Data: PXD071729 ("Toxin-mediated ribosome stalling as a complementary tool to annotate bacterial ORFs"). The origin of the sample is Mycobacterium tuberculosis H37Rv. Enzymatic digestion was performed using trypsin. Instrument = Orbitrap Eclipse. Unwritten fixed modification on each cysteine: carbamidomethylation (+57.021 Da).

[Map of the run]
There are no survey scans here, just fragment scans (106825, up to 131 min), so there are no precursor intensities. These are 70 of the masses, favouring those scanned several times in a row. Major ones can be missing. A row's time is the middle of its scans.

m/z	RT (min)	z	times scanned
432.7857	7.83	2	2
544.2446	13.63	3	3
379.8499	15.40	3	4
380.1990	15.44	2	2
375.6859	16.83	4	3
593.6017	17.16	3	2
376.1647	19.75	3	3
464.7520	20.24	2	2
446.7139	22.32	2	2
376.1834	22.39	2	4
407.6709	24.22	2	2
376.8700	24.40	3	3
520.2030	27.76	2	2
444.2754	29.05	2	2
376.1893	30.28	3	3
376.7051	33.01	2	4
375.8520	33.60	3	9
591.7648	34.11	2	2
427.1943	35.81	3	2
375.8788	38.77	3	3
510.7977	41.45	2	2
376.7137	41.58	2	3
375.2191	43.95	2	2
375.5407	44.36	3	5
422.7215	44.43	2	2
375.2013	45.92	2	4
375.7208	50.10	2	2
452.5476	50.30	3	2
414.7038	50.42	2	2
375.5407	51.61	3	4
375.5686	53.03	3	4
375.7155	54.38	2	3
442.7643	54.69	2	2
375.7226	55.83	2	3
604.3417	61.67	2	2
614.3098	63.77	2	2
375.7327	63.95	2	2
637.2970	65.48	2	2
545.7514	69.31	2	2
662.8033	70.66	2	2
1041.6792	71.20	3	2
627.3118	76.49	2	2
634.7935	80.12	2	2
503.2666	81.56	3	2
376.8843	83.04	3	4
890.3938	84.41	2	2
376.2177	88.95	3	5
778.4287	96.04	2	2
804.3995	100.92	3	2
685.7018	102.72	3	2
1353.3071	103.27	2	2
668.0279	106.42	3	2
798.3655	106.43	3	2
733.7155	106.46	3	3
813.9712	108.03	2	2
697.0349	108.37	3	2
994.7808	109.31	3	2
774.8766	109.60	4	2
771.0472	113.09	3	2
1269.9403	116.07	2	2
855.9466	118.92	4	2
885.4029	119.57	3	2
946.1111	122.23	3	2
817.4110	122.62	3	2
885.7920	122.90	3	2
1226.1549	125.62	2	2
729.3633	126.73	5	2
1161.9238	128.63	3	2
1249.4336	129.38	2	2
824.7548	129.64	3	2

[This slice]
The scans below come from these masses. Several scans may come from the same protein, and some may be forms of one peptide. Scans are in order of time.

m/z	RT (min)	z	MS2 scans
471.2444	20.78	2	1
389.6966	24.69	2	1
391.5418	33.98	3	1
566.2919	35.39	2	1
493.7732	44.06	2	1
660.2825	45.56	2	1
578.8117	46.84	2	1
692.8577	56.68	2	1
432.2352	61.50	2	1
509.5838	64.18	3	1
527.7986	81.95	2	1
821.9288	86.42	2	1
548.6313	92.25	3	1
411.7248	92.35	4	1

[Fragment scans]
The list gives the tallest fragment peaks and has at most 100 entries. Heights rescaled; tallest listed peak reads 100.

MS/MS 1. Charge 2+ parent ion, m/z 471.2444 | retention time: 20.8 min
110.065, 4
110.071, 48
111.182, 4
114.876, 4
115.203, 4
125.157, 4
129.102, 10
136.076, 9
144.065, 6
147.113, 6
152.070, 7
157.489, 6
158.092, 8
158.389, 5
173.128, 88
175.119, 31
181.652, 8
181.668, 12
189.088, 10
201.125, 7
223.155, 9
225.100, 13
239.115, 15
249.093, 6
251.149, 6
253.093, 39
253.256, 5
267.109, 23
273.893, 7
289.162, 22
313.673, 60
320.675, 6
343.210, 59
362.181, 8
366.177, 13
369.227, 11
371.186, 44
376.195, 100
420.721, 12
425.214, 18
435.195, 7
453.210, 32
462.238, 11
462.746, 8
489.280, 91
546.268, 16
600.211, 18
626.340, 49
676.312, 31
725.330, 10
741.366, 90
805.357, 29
Interpretation: TVDHISGGR
Assignment confidence: 99%
Source protein: Possible oxidoreductase (Rv0044c, P71701)
Ions assigned:
175.119 y1
289.162 y3
376.195 y4
489.280 y5
626.340 y6
313.673 y6²⁺
741.366 y7
371.186 y7²⁺
420.721 y8²⁺
201.125 b2
453.210 b4
158.092 y1-NH3
362.181 y7-H2O²⁺
435.195 b4-H2O
173.128 a2
425.214 a4
462.238 precursor-H2O²⁺
223.155 internal HI-CO
225.100 internal DH-CO
251.149 internal HI
253.093 internal DH
366.177 internal DHI
110.071 immonium H

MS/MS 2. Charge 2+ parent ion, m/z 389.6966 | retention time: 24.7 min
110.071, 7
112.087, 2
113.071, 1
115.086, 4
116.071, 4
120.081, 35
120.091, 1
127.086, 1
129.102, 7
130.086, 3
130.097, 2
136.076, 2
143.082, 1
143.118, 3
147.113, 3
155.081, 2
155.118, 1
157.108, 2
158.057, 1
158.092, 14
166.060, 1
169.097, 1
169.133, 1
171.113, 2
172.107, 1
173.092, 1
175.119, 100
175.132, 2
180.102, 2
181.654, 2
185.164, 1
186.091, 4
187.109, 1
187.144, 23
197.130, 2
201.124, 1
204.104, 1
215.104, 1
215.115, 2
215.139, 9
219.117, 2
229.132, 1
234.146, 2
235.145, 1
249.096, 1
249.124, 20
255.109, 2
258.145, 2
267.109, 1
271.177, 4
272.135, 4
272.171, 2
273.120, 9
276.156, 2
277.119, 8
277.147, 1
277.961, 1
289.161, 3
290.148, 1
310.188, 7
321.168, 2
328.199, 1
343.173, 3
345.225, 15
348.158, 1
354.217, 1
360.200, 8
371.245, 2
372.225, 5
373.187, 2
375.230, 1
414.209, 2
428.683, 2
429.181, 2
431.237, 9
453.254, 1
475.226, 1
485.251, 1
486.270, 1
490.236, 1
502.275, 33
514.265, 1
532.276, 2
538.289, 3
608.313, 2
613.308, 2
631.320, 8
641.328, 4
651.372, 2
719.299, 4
Interpretation: FEAAAGGR
Assignment confidence: 99%
Source protein: GTPase Obg (obg, P9WMT1)
Ions assigned:
175.119 y1
289.161 y3
360.200 y4
431.237 y5
502.275 y6
631.320 y7
277.119 b2
348.158 b3
490.236 b5
157.108 y1-H2O
158.092 y1-NH3
215.115 y2-NH3
272.135 y3-NH3
343.173 y4-NH3
414.209 y5-NH3
485.251 y6-NH3
613.308 y7-H2O
249.124 a2
115.086 internal AA-CO
143.082 internal AA
112.087 immonium R-NH3
120.081 immonium F

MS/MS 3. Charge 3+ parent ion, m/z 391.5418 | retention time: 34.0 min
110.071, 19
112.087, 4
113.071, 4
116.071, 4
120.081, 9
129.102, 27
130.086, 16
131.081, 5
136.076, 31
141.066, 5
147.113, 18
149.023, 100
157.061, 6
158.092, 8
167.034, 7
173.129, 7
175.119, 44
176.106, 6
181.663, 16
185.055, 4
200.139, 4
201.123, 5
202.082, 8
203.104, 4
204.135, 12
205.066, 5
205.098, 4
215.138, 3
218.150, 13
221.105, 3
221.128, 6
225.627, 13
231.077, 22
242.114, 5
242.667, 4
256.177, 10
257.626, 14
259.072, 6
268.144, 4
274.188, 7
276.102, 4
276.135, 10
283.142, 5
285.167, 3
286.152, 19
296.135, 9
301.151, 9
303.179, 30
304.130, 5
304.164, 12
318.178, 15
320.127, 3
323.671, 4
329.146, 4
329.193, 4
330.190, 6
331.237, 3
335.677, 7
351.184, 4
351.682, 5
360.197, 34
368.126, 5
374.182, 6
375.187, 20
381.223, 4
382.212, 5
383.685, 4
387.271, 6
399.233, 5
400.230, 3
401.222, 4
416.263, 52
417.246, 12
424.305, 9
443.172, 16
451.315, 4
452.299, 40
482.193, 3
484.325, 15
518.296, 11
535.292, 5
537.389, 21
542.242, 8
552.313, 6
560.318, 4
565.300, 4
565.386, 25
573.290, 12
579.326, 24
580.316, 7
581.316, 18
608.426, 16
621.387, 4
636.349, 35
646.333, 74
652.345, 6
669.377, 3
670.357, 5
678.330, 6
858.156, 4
Interpretation: SAHM[Oxidation]VLTVNGK
Assignment confidence: 90%
Source protein: Lipoarabinomannan carrier protein LprG (lprG, P9WK45)
Ions assigned:
147.113 y1
204.135 y2
318.178 y3
417.246 y4
518.296 y5
296.135 b3
443.172 b4
542.242 b5
129.102 y1-H2O
130.086 y1-NH3
301.151 y3-NH3
399.233 y4-H2O
141.066 b2-H2O
131.081 a2
268.144 a3
110.071 immonium H

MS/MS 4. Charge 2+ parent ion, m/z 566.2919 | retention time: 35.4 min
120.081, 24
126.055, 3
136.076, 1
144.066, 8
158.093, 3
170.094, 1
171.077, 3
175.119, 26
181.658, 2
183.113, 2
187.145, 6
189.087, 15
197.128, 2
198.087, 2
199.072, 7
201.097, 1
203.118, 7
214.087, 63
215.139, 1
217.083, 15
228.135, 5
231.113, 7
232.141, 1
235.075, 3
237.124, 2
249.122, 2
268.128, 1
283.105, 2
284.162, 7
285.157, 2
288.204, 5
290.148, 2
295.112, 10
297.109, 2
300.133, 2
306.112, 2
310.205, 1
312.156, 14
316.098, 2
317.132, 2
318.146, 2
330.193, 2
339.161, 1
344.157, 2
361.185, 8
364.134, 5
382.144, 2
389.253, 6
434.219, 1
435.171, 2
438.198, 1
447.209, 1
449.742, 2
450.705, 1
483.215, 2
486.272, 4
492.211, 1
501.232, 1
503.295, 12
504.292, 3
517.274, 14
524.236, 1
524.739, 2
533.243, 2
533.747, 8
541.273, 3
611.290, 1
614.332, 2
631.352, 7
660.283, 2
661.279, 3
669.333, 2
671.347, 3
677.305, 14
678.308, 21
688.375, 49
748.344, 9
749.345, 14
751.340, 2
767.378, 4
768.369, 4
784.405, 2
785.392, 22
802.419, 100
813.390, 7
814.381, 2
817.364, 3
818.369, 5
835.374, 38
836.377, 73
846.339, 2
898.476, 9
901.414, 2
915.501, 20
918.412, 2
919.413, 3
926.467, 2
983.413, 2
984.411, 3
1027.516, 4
Interpretation: DTINGQNTIR
Assignment confidence: 99%
Source protein: Lipoarabinomannan carrier protein LprG (lprG, P9WK45)
Ions assigned:
175.119 y1
288.204 y2
389.253 y3
503.295 y4
631.352 y5
688.375 y6
802.419 y7
915.501 y8
217.083 b2
501.232 b5
158.093 y1-NH3
486.272 y4-NH3
614.332 y5-NH3
671.347 y6-NH3
784.405 y7-H2O
785.392 y7-NH3
898.476 y8-NH3
449.742 y8-NH3²⁺
199.072 b2-H2O
312.156 b3-H2O
189.087 a2
187.145 internal TI-CO
197.128 internal TI-H2O
215.139 internal TI
228.135 internal IN
285.157 internal ING
300.133 internal NGQ
344.157 internal QNT
Looks chimeric with: FM[Oxidation]SACGVADR (2+, m/z 565.24): y2 290.148, b2 295.112, y3 361.185, b3 382.144, y5 517.274, y6 677.305, y7 748.344, y8 835.374

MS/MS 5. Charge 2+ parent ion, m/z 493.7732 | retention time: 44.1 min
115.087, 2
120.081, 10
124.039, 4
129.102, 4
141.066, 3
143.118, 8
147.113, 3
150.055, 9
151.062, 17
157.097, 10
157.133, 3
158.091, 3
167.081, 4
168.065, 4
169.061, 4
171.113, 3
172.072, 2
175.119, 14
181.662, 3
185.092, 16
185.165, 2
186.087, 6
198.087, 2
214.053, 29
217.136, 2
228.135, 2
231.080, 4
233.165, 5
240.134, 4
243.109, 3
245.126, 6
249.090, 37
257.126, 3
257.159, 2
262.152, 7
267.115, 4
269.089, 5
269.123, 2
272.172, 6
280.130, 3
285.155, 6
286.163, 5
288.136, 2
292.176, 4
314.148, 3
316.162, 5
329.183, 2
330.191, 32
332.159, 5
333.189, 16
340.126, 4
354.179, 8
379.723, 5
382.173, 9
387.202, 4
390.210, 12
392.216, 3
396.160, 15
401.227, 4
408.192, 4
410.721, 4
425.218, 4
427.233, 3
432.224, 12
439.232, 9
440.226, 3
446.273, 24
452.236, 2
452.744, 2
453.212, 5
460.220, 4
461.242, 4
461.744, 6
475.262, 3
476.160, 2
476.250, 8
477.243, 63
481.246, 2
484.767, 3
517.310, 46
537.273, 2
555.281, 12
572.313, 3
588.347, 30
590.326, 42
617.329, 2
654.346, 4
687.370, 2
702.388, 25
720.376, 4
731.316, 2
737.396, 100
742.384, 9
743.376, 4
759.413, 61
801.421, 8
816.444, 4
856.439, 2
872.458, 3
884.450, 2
Interpretation: GGLGNAALASR
Assignment confidence: 99%
Source protein: GTPase Obg (obg, P9WMT1)
Ions assigned:
175.119 y1
262.152 y2
333.189 y3
446.273 y4
517.310 y5
588.347 y6
702.388 y7
759.413 y8
228.135 b3
285.155 b4
158.091 y1-NH3
245.126 y2-NH3
316.162 y3-NH3
286.163 y6-NH3²⁺
742.384 y8-NH3
382.173 b5-NH3
453.212 b6-NH3
257.159 a4
484.767 precursor-H2O²⁺
243.109 internal GNA
257.126 internal NAA
314.148 internal GNAA
Looks chimeric with: ANFVYGSTK (2+, m/z 493.75): y1 147.113, b2 186.087, y4 392.216, b4 432.224, y5 555.281, y6 654.346, y7 801.421

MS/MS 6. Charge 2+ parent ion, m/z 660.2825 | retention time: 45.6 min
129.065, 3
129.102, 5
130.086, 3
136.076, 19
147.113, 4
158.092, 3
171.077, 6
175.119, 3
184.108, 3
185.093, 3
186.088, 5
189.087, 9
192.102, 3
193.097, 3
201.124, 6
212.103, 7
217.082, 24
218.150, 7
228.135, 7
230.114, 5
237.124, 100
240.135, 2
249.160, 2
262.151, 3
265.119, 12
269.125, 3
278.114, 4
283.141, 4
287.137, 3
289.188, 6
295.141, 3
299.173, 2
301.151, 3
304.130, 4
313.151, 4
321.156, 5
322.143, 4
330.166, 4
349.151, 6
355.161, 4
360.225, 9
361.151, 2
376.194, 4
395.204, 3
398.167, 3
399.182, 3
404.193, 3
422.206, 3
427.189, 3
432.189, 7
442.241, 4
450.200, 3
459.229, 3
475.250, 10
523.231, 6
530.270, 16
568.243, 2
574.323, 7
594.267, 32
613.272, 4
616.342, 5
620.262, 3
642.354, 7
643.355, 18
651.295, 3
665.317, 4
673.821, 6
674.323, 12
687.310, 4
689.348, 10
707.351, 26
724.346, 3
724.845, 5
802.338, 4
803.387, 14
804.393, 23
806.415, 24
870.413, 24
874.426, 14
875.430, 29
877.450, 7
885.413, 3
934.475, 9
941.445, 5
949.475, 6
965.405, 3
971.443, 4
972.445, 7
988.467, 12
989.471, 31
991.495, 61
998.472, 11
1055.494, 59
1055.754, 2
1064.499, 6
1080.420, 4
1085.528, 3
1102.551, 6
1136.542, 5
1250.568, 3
Interpretation: [Gln->pyro-Glu]-QKDYDEYGYR
Assignment confidence: 90%
Source protein: Possible oxidoreductase (Rv0044c, P71701)
Ions assigned:
175.119 y1
395.204 y3
687.310 y5
802.338 y6
965.405 y7
1080.420 y8
240.135 b2
355.161 b3
158.092 y1-NH3
321.156 y2-NH3
136.076 immonium Y
Looks chimeric with: TDLNANDVDAAAK (2+, m/z 659.32): y1 147.113, b2 217.082, y2 218.150, y3 289.188, b3 330.166, y4 360.225, y5 475.250, y6 574.323, y7 689.348, y8 803.387, y9 874.426, y10 988.467

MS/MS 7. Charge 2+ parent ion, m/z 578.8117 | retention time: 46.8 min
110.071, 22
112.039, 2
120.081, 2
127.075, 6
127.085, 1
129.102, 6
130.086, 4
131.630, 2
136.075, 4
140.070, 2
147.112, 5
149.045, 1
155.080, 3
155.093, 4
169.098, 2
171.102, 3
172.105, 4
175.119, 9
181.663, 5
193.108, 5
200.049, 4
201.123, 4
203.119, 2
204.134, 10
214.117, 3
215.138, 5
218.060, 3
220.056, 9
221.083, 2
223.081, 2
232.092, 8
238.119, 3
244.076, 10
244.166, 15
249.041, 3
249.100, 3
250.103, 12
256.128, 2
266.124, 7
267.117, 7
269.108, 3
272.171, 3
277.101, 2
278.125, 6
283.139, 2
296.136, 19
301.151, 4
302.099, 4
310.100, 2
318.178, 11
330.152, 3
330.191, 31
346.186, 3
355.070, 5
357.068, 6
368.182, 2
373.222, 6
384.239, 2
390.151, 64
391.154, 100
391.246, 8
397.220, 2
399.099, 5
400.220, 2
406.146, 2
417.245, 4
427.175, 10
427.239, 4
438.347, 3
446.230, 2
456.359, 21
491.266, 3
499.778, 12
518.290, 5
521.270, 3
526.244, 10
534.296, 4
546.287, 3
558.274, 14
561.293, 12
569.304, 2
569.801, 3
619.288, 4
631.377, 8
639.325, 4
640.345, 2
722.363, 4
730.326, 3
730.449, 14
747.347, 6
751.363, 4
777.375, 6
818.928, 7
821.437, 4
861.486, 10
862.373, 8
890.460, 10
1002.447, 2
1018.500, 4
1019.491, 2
Compared with scan 3, the neutral mass is about 15.99 Da lighter. Shared peaks include scan 3's b3, y1, y2, y3, y4 and y5. Shifted by that mass: that scan's b4 to 427.175, b5 to 526.244.
Interpretation: SAHMVLTVNGK
Assignment confidence: 99%
Source protein: Lipoarabinomannan carrier protein LprG (lprG, P9WK45)
Ions assigned:
147.112 y1
204.134 y2
318.178 y3
417.245 y4
518.290 y5
631.377 y6
730.449 y7
861.486 y8
499.778 y9²⁺
296.136 b3
427.175 b4
526.244 b5
639.325 b6
129.102 y1-H2O
130.086 y1-NH3
301.151 y3-NH3
400.220 y4-NH3
491.266 y9-NH3²⁺
278.125 b3-H2O
722.363 b7-H2O
821.437 b8-H2O
569.801 precursor-H2O²⁺
110.071 immonium H
Looks chimeric with: M[Oxidation]FDQMDTPR (2+, m/z 578.74): y1 175.119, y2 272.171, y3 373.222, y5 619.288, y6 747.347, y7 862.373

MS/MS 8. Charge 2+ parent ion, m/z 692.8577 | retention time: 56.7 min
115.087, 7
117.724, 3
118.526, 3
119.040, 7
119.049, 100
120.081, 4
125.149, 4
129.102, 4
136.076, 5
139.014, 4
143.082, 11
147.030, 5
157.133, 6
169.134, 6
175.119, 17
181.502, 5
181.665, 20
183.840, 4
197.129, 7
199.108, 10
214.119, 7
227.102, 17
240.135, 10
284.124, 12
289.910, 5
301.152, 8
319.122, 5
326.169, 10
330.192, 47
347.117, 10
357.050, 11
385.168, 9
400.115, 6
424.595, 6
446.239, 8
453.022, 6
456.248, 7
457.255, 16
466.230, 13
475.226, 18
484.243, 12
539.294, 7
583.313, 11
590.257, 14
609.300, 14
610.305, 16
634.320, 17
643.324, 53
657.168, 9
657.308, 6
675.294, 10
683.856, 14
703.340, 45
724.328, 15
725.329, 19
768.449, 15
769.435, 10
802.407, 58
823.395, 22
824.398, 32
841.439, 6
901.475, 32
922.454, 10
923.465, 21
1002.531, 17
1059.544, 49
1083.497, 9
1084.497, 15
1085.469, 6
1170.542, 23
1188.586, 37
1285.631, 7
Interpretation: VPEGTVVLDENGR
Assignment confidence: 99%
Source protein: GTPase Obg (obg, P9WMT1)
Ions assigned:
175.119 y1
475.226 y4
590.257 y5
703.340 y6
802.407 y7
901.475 y8
1002.531 y9
1059.544 y10
1188.586 y11
1285.631 y12
643.324 y12²⁺
197.129 b2
326.169 b3
484.243 b5
583.313 b6
634.320 y12-H2O²⁺
466.230 b5-H2O
169.134 a2
456.248 a5
683.856 precursor-H2O²⁺
284.124 internal PEG
Looks chimeric with: AAASCVVDYGVDR (2+, m/z 691.82): b2 143.082, b3 214.119, b4 301.152, y4 446.239, y5 609.300, y6 724.328, y7 823.395

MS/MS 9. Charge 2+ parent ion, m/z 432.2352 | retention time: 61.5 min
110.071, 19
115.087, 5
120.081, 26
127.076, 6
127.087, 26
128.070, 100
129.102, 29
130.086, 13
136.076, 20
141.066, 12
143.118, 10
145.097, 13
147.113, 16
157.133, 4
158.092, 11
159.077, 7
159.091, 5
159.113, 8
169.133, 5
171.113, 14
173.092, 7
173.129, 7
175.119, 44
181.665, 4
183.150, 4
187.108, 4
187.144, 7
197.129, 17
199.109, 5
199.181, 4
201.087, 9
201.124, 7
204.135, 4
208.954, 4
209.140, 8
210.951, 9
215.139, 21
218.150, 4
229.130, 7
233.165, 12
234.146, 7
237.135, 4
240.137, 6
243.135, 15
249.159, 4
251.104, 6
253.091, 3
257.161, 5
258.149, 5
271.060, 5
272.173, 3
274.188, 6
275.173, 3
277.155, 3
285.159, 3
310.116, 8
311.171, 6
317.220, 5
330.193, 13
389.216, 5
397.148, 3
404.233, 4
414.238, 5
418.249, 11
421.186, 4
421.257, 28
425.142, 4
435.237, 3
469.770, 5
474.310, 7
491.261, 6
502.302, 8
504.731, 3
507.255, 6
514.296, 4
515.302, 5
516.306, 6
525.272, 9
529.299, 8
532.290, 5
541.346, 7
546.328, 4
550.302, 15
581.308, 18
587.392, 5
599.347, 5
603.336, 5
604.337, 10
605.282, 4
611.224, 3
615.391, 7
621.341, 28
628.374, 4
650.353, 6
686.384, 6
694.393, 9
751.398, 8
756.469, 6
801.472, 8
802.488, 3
Interpretation: ELAEFVR
Assignment confidence: 99%
Source protein: GTPase Obg (obg, P9WMT1)
Ions assigned:
175.119 y1
274.188 y2
421.257 y3
550.302 y4
621.341 y5
311.171 y5²⁺
243.135 b2
158.092 y1-NH3
257.161 y2-NH3
404.233 y3-NH3
532.290 y4-H2O
215.139 a2
120.081 immonium F

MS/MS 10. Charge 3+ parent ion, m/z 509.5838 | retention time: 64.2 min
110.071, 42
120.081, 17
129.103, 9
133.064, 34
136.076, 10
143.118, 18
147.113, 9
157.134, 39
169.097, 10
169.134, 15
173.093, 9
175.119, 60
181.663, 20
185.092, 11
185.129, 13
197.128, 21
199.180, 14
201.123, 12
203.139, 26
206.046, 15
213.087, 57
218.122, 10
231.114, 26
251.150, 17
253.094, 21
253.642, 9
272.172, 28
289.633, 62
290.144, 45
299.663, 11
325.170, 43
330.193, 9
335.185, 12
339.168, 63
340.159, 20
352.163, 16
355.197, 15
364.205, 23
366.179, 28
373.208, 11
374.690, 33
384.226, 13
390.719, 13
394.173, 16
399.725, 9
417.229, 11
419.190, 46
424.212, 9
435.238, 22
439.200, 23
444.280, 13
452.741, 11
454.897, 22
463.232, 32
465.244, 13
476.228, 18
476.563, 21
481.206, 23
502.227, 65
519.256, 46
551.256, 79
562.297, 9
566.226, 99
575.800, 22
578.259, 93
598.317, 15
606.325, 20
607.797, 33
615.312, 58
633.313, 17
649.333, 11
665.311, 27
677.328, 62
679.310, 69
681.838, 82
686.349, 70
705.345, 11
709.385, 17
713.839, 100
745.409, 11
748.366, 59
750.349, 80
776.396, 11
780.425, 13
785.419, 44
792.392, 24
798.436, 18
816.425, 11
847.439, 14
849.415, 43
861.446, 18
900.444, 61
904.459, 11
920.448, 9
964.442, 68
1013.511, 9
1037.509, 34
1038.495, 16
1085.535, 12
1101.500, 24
Interpretation: unidentified
Part of the spectrum fits: VPDIHDVALM[Oxidation]EDR (3+, m/z 509.25): y1 175.119, b2 197.128, y2 290.144, y3 419.190, b5 562.297, y4 566.226, b6 677.328, y5 679.310, y6 750.349, b7 776.396, y7 849.415, y8 964.442, y9 1101.500

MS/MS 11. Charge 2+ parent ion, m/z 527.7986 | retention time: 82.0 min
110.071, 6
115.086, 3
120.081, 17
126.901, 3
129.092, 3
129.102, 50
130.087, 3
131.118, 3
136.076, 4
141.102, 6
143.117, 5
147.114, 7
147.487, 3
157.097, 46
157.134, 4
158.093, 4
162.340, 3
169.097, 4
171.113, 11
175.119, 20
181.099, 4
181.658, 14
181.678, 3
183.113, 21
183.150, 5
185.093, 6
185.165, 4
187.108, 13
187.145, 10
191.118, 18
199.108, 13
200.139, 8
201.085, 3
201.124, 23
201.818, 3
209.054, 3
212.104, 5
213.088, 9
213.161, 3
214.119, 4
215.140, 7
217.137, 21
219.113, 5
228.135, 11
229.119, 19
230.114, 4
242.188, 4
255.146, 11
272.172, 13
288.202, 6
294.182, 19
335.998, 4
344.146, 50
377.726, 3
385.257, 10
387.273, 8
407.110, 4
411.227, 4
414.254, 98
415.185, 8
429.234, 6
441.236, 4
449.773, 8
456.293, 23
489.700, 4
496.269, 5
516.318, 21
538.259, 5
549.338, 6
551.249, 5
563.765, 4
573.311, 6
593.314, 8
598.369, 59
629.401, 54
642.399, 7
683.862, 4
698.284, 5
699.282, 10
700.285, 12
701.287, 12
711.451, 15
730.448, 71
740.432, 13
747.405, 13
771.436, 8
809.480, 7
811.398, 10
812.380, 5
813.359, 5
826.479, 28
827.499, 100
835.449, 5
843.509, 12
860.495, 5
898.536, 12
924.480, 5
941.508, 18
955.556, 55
Interpretation: LDDLAAALPR
Assignment confidence: 99%
Source protein: Possible oxidoreductase (Rv0044c, P71701)
Ions assigned:
175.119 y1
272.172 y2
385.257 y3
456.293 y4
598.369 y6
711.451 y7
826.479 y8
941.508 y9
229.119 b2
344.146 b3
158.093 y1-NH3
255.146 y2-NH3
924.480 y9-NH3
201.124 a2
214.119 internal AAA
415.185 internal DDLA
Looks chimeric with: VGAPTLEVLR (2+, m/z 527.82): b2 157.097, b3 228.135, y2 288.202, y3 387.273, y4 516.318, y5 629.401, y6 730.448, y7 827.499, y8 898.536, y9 955.556

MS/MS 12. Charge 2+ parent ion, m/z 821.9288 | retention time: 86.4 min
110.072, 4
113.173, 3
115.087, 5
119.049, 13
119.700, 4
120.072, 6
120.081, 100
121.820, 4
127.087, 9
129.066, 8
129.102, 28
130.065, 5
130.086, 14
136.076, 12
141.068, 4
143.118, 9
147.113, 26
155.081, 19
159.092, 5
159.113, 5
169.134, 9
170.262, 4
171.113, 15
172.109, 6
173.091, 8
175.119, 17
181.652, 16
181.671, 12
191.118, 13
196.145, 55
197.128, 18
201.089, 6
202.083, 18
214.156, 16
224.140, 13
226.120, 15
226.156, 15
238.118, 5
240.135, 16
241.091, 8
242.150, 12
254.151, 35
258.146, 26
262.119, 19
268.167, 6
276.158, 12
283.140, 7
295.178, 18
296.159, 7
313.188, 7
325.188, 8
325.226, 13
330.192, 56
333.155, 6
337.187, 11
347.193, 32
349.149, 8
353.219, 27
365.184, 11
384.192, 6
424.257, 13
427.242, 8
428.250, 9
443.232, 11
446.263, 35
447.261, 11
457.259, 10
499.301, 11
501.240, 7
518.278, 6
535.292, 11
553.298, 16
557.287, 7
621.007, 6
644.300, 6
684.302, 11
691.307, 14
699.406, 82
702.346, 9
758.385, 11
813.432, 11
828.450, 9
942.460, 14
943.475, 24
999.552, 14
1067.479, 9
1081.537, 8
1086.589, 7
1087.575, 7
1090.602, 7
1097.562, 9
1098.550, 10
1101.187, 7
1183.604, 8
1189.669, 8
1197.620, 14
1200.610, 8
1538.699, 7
Interpretation: not identified

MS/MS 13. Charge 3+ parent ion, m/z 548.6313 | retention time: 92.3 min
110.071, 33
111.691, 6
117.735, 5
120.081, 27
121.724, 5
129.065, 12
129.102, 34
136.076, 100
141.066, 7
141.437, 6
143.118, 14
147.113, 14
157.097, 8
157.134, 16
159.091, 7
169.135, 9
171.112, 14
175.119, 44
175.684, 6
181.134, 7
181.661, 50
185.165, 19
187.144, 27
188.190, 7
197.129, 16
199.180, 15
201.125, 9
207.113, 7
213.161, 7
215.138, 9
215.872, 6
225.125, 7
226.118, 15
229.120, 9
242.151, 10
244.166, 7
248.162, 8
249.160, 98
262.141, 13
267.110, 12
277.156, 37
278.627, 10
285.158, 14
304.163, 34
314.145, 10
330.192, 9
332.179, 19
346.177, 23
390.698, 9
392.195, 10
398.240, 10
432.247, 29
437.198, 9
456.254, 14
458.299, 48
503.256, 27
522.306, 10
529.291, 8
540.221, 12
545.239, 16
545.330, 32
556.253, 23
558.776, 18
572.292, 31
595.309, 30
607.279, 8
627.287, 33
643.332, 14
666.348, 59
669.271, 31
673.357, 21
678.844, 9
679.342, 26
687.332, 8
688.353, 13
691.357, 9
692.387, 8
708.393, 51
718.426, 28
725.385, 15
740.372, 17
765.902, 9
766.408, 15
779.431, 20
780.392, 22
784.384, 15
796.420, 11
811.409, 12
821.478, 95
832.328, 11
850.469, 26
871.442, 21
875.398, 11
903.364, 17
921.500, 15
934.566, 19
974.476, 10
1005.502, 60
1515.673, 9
Interpretation: IGVQLQPQHAPHYR
Assignment confidence: 99%
Source protein: Possible oxidoreductase (Rv0044c, P71701)
Ions assigned:
175.119 y1
572.292 y4
643.332 y5
780.392 y6
390.698 y6²⁺
1005.502 y8
503.256 y8²⁺
765.902 y13²⁺
171.112 b2
398.240 b4
558.776 y9-NH3²⁺
679.342 y11-NH3²⁺
718.426 b7-H2O
143.118 a2
285.158 internal GVQ
110.071 immonium H
136.076 immonium Y
766.408 y13²⁺ M+1
Looks chimeric with: HECLEYALAHDER (3+, m/z 548.25): b2 267.110, y2 304.163, b4 540.221, y5 627.287, b5 669.271, y6 740.372, y7 811.409, b6 832.328, b7 903.364, y8 974.476

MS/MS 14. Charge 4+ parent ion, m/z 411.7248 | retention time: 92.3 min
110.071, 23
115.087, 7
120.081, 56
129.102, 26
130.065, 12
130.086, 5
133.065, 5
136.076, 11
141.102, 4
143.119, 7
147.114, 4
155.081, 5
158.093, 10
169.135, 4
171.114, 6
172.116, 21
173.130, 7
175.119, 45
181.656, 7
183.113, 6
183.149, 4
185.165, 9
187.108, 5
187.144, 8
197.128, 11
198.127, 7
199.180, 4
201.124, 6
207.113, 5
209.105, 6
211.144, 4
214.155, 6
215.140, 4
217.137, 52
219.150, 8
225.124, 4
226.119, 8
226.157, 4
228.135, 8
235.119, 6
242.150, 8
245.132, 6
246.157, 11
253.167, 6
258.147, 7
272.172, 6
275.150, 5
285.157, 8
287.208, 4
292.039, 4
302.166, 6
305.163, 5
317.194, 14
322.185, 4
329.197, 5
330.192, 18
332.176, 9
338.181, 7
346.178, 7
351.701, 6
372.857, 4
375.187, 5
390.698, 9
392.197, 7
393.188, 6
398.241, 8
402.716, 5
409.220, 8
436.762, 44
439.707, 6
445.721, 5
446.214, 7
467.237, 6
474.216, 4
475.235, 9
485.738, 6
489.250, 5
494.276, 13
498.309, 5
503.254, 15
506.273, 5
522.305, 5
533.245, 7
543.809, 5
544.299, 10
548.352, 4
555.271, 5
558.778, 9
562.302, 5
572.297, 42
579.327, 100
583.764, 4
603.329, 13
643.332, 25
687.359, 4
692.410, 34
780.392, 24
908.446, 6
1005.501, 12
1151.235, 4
The same neutral mass as scan 13, in a different charge state and at about the same time. The peaks in common include that scan's b4, y1, y4, y5, y6, y6²⁺, y8 and y8²⁺.
Interpretation: IGVQLQPQHAPHYR
Assignment confidence: 99%
Source protein: Possible oxidoreductase (Rv0044c, P71701)
Ions assigned:
175.119 y1
338.181 y2
475.235 y3
572.297 y4
643.332 y5
780.392 y6
390.698 y6²⁺
908.446 y7
1005.501 y8
503.254 y8²⁺
171.114 b2
398.241 b4
158.093 y1-NH3
555.271 y4-NH3
446.214 y7-NH3²⁺
558.778 y9-NH3²⁺
143.119 a2
285.157 internal GVQ
110.071 immonium H
136.076 immonium Y
Looks chimeric with: MLGLSFR (2+, m/z 412.23): b2 245.132, y2 322.185, y3 409.220, y4 522.305, y5 579.327, y6 692.410

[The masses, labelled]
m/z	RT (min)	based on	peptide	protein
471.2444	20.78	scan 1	TVDHISGGR	Possible oxidoreductase (P71701)
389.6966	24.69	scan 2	FEAAAGGR	obg
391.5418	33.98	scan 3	SAHM[Oxidation]VLTVNGK	lprG
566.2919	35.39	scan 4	DTINGQNTIR	lprG
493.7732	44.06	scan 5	GGLGNAALASR	obg
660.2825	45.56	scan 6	[Gln->pyro-Glu]-QKDYDEYGYR	Possible oxidoreductase (P71701)
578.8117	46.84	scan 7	SAHMVLTVNGK	lprG
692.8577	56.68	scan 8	VPEGTVVLDENGR	obg
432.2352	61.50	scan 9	ELAEFVR	obg
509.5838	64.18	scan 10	unknown	-
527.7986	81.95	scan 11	LDDLAAALPR	Possible oxidoreductase (P71701)
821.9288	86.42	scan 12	unknown	-
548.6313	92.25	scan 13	IGVQLQPQHAPHYR	Possible oxidoreductase (P71701)
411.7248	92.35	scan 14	IGVQLQPQHAPHYR	Possible oxidoreductase (P71701)

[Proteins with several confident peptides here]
- Scans 1, 6, 11, 13 and 14: 4 peptides of Possible oxidoreductase (Rv0044c, P71701). These scans cover residues 13-26, 100-108, 119-128 and 136-145 of its 264 residues.
- Scans 2, 5, 8 and 9: 4 peptides of GTPase Obg (obg, P9WMT1). These scans cover residues 91-103, 115-133 and 301-307 of its 479 residues.
- Scans 3, 4 and 7: 2 peptides of Lipoarabinomannan carrier protein LprG (lprG, P9WK45). These scans cover residues 57-67 and 158-167 of its 236 residues.